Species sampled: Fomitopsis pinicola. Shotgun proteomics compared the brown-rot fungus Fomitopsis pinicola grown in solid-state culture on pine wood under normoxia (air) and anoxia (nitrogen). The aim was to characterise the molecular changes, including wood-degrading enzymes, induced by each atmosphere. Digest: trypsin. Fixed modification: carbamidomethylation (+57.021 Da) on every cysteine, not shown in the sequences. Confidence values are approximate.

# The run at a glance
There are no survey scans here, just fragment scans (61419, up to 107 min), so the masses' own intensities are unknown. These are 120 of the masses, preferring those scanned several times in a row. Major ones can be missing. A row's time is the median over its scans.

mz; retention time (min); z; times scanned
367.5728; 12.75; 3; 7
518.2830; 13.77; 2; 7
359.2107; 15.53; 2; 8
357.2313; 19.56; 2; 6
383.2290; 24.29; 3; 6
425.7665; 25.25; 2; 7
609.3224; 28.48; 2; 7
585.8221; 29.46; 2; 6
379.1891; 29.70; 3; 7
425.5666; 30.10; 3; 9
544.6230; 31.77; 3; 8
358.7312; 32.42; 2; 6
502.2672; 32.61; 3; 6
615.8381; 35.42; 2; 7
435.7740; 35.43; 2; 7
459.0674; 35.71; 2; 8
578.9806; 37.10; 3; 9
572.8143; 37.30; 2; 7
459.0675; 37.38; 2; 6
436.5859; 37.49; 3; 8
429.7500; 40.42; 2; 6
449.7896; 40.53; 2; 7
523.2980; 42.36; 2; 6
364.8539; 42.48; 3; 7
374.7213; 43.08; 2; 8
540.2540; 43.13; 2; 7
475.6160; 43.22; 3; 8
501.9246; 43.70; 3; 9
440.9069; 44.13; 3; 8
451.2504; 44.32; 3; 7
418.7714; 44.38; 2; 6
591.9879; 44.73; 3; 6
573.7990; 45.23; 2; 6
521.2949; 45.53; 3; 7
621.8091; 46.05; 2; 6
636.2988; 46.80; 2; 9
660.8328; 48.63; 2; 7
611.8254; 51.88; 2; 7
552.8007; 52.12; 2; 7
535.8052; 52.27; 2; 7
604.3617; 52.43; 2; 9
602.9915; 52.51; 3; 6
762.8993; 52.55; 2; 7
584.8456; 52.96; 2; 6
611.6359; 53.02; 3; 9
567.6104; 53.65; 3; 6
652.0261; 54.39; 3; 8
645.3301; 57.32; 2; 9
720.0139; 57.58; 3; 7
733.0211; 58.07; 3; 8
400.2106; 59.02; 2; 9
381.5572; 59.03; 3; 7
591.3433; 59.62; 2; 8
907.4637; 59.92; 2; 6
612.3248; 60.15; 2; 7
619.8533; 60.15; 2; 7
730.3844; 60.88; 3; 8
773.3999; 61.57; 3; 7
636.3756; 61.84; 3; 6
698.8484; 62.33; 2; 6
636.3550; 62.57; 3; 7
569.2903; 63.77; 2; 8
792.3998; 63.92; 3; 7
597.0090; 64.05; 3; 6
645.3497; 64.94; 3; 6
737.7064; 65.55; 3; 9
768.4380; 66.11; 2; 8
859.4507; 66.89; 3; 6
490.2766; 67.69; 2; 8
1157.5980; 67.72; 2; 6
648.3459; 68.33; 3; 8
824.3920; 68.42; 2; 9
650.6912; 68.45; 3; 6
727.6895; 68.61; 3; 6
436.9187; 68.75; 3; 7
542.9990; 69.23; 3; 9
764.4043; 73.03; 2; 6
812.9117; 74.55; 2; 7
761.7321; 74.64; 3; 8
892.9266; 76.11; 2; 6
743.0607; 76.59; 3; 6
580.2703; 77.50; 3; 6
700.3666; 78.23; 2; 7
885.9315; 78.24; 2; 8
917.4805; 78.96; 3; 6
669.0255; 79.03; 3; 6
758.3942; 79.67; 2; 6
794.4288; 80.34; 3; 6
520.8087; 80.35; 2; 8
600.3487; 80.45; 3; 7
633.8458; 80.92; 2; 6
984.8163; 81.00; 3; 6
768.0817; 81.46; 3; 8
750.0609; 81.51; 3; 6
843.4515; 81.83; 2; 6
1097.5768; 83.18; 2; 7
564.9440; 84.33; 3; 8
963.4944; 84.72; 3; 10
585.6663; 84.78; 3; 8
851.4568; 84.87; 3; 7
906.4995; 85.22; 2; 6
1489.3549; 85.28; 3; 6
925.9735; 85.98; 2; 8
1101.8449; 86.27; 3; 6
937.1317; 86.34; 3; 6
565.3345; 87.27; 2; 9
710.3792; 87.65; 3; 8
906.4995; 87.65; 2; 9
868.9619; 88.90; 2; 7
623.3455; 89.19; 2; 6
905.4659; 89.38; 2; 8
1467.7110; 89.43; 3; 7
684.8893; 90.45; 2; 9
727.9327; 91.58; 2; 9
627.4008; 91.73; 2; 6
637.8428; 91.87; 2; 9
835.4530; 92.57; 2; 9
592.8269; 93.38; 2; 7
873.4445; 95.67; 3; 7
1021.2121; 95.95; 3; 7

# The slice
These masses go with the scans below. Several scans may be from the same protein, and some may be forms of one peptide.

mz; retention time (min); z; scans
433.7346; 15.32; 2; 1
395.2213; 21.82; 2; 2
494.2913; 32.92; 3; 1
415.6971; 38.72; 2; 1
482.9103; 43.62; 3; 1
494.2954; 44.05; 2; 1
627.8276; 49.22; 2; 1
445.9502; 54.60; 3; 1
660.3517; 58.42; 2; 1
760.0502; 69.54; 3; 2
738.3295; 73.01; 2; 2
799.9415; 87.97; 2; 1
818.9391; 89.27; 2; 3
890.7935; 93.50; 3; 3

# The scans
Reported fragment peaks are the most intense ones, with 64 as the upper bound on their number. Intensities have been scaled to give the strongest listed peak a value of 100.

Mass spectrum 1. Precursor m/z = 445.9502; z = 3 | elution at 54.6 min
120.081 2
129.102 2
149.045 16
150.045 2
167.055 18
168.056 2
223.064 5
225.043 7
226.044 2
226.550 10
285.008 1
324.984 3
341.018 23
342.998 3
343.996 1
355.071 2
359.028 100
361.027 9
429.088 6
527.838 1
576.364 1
Interpreted peaks: [(527.84, "y9^2+"), (576.36, "y10^2+")]
Ranking: {"LAPPLKDSLIIR": "low, 60%"}
Source protein: Cytoplasmic protein (FOMPIDRAFT_1117985, S8EHG4, Fomitopsis schrenkii), if the peptide is right

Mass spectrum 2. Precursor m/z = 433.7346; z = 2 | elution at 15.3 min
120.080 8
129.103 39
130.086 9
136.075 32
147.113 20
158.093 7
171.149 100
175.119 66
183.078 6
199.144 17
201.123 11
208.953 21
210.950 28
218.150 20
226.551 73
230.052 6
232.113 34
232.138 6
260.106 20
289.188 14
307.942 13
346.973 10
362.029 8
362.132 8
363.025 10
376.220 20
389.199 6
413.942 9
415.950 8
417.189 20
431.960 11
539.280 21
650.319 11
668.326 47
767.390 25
Interpreted peaks: [(147.11, "y1"), (218.15, "y2"), (289.19, "y3"), (376.22, "y4"), (539.28, "y5"), (668.33, "y6"), (767.39, "y7"), (199.14, "b2"), (129.10, "y1-H2O"), (130.09, "y1-NH3"), (201.12, "y2-NH3"), (650.32, "y6-H2O"), (171.15, "a2"), (136.08, "Imm-Y")]
Ranking: {"VVEYSAAK": "very high, 99%"}
Source protein: GTP-binding protein ypt1 (DAEQUDRAFT_727199, A0A165Q577, Daedalea quercina)

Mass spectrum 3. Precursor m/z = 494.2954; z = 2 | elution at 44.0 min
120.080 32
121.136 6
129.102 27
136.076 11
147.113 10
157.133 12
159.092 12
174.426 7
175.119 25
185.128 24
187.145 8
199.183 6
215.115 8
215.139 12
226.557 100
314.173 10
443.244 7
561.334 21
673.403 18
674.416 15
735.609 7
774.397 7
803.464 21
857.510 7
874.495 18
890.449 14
Interpreted peaks: [(175.12, "y1"), (561.33, "y5"), (674.42, "y6"), (803.46, "y7"), (874.50, "y8"), (185.13, "b2"), (314.17, "b3"), (157.13, "a2")]
Ranking: {"LAELATTLR": "very high, 99%"}
Source protein: Cytoplasmic protein (FOMPIDRAFT_1117985, S8EHG4, Fomitopsis schrenkii)

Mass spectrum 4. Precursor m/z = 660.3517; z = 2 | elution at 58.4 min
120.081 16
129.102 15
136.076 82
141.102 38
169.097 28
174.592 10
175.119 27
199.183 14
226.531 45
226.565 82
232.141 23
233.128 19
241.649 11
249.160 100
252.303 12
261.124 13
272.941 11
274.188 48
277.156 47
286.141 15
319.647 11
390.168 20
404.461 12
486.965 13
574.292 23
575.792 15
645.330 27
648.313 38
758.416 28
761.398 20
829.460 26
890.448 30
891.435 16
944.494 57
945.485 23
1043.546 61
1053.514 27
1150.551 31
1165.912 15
Interpreted peaks: [(175.12, "y1"), (274.19, "y2"), (574.29, "y5"), (645.33, "y6"), (758.42, "y7"), (829.46, "y8"), (944.49, "y9"), (1043.55, "y10"), (277.16, "b2"), (249.16, "a2"), (286.14, "int. VDA"), (136.08, "Imm-Y")]
Ranking: {"YIVDALAGQDVR": "very high, 99%"}
Source protein: Tetrapyrrole biosynthesis uroporphyrinogen III synthase (FOMPIDRAFT_161116, S8E257, Fomitopsis schrenkii)

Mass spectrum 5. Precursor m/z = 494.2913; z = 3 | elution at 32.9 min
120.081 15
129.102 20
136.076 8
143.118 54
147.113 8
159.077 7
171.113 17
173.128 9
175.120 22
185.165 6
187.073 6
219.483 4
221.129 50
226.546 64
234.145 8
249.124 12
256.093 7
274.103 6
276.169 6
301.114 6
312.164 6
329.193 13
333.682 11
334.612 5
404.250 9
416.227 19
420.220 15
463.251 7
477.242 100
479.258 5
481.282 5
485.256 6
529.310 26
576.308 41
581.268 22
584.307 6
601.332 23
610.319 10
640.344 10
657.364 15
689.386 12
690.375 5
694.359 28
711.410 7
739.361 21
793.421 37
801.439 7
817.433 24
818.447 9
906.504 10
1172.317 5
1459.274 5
Interpreted peaks: [(175.12, "y1"), (329.19, "y3"), (416.23, "y4"), (529.31, "y5"), (657.36, "y6"), (711.41, "b7"), (312.16, "y3-NH3"), (640.34, "y6-NH3")]
Ranking: {"VNKVVGNIQLSPGR": "high, 90%"}
Source protein: DUF1692-domain-containing protein (FOMPIDRAFT_1025000, S8F7A8, Fomitopsis schrenkii)
Likely co-fragmented peptide: SQVHEIVLVGGSTR (3+, m/z 494.61): y4 420.22, y5 477.24, y6 576.31, b5 581.27, b7 793.42, b8 906.50

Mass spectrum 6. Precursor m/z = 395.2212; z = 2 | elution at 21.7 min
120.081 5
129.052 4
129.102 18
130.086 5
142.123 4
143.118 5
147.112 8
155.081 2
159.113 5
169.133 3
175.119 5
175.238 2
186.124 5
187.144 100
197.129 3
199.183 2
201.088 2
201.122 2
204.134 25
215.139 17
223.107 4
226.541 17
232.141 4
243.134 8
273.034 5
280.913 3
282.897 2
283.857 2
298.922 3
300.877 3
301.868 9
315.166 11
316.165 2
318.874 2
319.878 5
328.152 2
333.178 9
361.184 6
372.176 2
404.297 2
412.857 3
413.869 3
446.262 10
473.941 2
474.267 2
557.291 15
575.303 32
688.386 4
Interpreted peaks: [(147.11, "y1"), (204.13, "y2"), (333.18, "y3"), (446.26, "y4"), (575.30, "y5"), (688.39, "y6"), (215.14, "b2"), (129.10, "y1-H2O"), (130.09, "y1-NH3"), (186.12, "y2-H2O"), (315.17, "y3-H2O"), (557.29, "y5-H2O"), (197.13, "b2-H2O"), (187.14, "a2"), (243.13, "int. IE"), (372.18, "int. ELE")]
Ranking: {"TIELEGK": "very high, 99%"}
Source protein: GTP-binding protein ypt1 (DAEQUDRAFT_727199, A0A165Q577, Daedalea quercina)

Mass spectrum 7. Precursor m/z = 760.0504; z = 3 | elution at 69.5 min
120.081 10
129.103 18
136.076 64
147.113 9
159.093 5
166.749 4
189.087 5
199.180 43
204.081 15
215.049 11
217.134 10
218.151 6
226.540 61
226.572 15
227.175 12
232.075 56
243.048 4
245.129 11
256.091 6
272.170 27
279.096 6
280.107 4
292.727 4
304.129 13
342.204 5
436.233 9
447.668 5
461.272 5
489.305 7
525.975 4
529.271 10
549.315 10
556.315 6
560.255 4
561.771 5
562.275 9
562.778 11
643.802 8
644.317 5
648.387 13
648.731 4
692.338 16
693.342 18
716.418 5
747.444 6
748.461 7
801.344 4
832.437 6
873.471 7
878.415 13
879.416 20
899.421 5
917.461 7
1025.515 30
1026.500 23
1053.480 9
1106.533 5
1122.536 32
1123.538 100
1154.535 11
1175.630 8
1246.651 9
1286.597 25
Interpreted peaks: [(147.11, "y1"), (461.27, "y4"), (1053.48, "y9"), (1154.54, "y10"), (436.23, "b5"), (549.32, "b6"), (648.39, "b7"), (747.44, "b8"), (129.10, "y1-H2O"), (120.08, "Imm-F"), (136.08, "Imm-Y")]
Ranking: {"GAHGIIVVYDVTDNDTFTNVK": "high, 90%"}
Source protein: GTP-binding protein ypt1 (DAEQUDRAFT_727199, A0A165Q577, Daedalea quercina)
Likely co-fragmented peptide: ACYPFWYQEPR (2+, m/z 758.84): b2 232.08, y2 272.17, y4 529.27, y5 692.34, y6 878.42, y8 1122.54

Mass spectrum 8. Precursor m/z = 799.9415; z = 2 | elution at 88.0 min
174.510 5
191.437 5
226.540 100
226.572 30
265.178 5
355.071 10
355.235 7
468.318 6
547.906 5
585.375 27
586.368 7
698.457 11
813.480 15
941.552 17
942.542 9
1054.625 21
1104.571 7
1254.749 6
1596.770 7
Interpreted peaks: [(585.38, "y5"), (698.46, "y6"), (813.48, "y7"), (941.55, "y8"), (1054.63, "y9"), (1254.75, "y11"), (355.24, "int. LLQ")]
Ranking: {"ENTSLLQDIPLSLR": "high, 90%"}
Source protein: Cytoplasmic protein (FOMPIDRAFT_1117985, S8EHG4, Fomitopsis schrenkii)

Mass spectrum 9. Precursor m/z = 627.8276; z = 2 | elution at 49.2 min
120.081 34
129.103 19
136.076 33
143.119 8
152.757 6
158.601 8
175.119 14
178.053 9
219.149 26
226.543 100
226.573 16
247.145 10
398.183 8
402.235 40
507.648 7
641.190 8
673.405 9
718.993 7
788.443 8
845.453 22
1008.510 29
Interpreted peaks: [(175.12, "y1"), (673.41, "y6"), (845.45, "y8"), (1008.51, "y9"), (247.15, "b2"), (219.15, "a2"), (120.08, "Imm-F"), (136.08, "Imm-Y")]
Ranking: {"VFYGDANTIVR": "high, 90%"}
Source protein: Cytoplasmic protein (FOMPIDRAFT_1117985, S8EHG4, Fomitopsis schrenkii)

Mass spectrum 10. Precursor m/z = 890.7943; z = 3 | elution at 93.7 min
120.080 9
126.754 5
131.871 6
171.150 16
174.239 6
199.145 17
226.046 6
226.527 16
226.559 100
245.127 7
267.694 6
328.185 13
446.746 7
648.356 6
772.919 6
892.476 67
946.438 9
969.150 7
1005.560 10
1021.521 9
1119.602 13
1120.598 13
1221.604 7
Interpreted peaks: [(648.36, "y6"), (892.48, "y8"), (446.75, "y8^2+"), (1005.56, "y9"), (1119.60, "y10"), (199.15, "b2"), (328.19, "b3"), (171.15, "a2"), (245.13, "int. PF"), (120.08, "Imm-F"), (1120.60, "y10 13C")]
Ranking: {"VVEYSAAKEFADQLNIPFLETSAK": "high, 90%"}
Source protein: GTP-binding protein ypt1 (DAEQUDRAFT_727199, A0A165Q577, Daedalea quercina)

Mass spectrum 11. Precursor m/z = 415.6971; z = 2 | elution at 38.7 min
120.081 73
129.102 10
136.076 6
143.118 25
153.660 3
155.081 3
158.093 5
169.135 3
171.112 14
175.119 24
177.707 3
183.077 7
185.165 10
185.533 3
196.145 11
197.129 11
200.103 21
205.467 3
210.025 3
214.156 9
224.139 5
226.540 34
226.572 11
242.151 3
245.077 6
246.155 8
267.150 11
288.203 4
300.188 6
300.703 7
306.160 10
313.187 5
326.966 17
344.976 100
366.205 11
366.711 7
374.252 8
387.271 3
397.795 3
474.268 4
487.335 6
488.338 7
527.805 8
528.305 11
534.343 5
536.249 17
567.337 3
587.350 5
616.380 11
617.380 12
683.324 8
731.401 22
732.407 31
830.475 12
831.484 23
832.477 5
Interpreted peaks: none made
Ranking: unassigned

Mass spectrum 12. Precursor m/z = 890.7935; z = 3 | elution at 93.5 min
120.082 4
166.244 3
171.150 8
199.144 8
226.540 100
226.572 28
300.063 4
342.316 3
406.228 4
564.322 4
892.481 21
Interpreted peaks: [(406.23, "y4"), (892.48, "y8"), (199.14, "b2"), (171.15, "a2"), (120.08, "Imm-F")]
Ranking: {"VVEYSAAKEFADQLNIPFLETSAK": "low, 60%"}
Source protein: GTP-binding protein ypt1 (DAEQUDRAFT_727199, A0A165Q577, Daedalea quercina), if the peptide is right

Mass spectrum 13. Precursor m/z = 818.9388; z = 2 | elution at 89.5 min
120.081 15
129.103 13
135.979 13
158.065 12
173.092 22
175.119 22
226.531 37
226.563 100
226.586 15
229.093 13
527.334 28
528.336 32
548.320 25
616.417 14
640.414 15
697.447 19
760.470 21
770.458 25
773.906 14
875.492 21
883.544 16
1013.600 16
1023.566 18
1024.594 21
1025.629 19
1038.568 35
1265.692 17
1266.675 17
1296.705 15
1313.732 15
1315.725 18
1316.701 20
Interpreted peaks: [(175.12, "y1"), (548.32, "y4"), (760.47, "y6"), (875.49, "y7"), (1038.57, "y8"), (1265.69, "y10"), (173.09, "b2")]
Ranking: {"TAAQNIYDLVPYLR": "very high, 99%"}
Source protein: DUF1692-domain-containing protein (FOMPIDRAFT_1025000, S8F7A8, Fomitopsis schrenkii)

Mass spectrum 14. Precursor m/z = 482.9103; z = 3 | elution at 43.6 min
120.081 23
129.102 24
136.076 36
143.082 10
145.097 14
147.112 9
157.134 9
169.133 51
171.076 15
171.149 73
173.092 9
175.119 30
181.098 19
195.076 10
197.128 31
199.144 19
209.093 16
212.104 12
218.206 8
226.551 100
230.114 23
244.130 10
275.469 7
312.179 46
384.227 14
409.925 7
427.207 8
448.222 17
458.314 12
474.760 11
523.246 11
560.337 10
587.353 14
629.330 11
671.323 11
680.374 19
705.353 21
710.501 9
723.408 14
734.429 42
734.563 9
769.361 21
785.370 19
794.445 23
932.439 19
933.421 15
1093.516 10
Interpreted peaks: [(175.12, "y1"), (312.18, "y2"), (427.21, "y3"), (671.32, "y5"), (785.37, "y6"), (932.44, "y7"), (199.14, "b2"), (171.15, "a2"), (120.08, "Imm-F")]
Ranking: {"VVSTQFNMLDHR": "very high, 99%"}
Source protein: DUF1692-domain-containing protein (FOMPIDRAFT_1025000, S8F7A8, Fomitopsis schrenkii)

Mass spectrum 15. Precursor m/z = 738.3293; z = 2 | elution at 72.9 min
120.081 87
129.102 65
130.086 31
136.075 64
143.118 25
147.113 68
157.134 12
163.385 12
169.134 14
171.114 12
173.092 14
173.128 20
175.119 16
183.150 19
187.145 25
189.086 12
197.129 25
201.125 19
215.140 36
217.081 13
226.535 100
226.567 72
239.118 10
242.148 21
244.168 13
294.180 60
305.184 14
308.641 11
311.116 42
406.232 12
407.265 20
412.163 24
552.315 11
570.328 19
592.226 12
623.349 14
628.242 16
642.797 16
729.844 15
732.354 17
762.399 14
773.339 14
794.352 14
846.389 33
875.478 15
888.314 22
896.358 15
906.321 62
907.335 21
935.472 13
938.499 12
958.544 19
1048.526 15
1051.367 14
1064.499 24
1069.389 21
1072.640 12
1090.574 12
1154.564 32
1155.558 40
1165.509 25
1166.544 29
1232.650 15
Interpreted peaks: [(147.11, "y1"), (294.18, "y2"), (407.27, "y3"), (570.33, "y4"), (1064.50, "y8"), (311.12, "b2"), (412.16, "b3"), (628.24, "b5"), (906.32, "b7"), (1069.39, "b8"), (129.10, "y1-H2O"), (130.09, "y1-NH3"), (552.32, "y4-H2O"), (642.80, "y10-H2O^2+"), (888.31, "b7-H2O"), (1051.37, "b8-H2O"), (120.08, "Imm-F"), (136.08, "Imm-Y")]
Ranking: {"[Acetyl]-MHTSEYDYLFK": "very high, 99%"}
Source protein: GTP-binding protein ypt1 (DAEQUDRAFT_727199, A0A165Q577, Daedalea quercina)

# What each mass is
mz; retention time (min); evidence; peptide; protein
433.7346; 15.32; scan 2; VVEYSAAK; GTP-binding protein ypt1 (A0A165Q577)
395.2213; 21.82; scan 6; TIELEGK; GTP-binding protein ypt1 (A0A165Q577)
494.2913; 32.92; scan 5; VNKVVGNIQLSPGR; DUF1692-domain-containing protein (S8F7A8)
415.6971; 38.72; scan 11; not assigned; -
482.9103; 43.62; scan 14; VVSTQFNMLDHR; DUF1692-domain-containing protein (S8F7A8)
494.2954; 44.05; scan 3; LAELATTLR; Cytoplasmic protein (S8EHG4)
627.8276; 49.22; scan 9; VFYGDANTIVR; Cytoplasmic protein (S8EHG4)
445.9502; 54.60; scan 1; LAPPLKDSLIIR (uncertain); Cytoplasmic protein (S8EHG4), if the peptide is right
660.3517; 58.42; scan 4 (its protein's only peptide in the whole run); YIVDALAGQDVR; Tetrapyrrole biosynthesis uroporphyrinogen III synthase (S8E257) (rests on one peptide)
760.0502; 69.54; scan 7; GAHGIIVVYDVTDNDTFTNVK; GTP-binding protein ypt1 (A0A165Q577)
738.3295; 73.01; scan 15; [Acetyl]-MHTSEYDYLFK; GTP-binding protein ypt1 (A0A165Q577)
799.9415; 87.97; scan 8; ENTSLLQDIPLSLR; Cytoplasmic protein (S8EHG4)
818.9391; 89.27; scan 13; TAAQNIYDLVPYLR; DUF1692-domain-containing protein (S8F7A8)
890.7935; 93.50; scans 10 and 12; VVEYSAAKEFADQLNIPFLETSAK; GTP-binding protein ypt1 (A0A165Q577)

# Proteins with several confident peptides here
- Scans 2, 6, 7, 10 and 15: 5 peptides of GTP-binding protein ypt1 (DAEQUDRAFT_727199, A0A165Q577, Daedalea quercina). These scans cover residues 1-11, 50-56, 81-101 and 131-154 of its 205 residues. Scan 12 may belong here too.
- Scans 3, 8 and 9: 3 peptides of Cytoplasmic protein (FOMPIDRAFT_1117985, S8EHG4, Fomitopsis schrenkii). These scans cover residues 154-162 and 649-673 of its 2185 residues. Scan 1 may belong here too.
- Scans 5, 13 and 14: 3 peptides of DUF1692-domain-containing protein (FOMPIDRAFT_1025000, S8F7A8, Fomitopsis schrenkii). These scans cover residues 208-221, 225-238 and 299-310 of its 419 residues.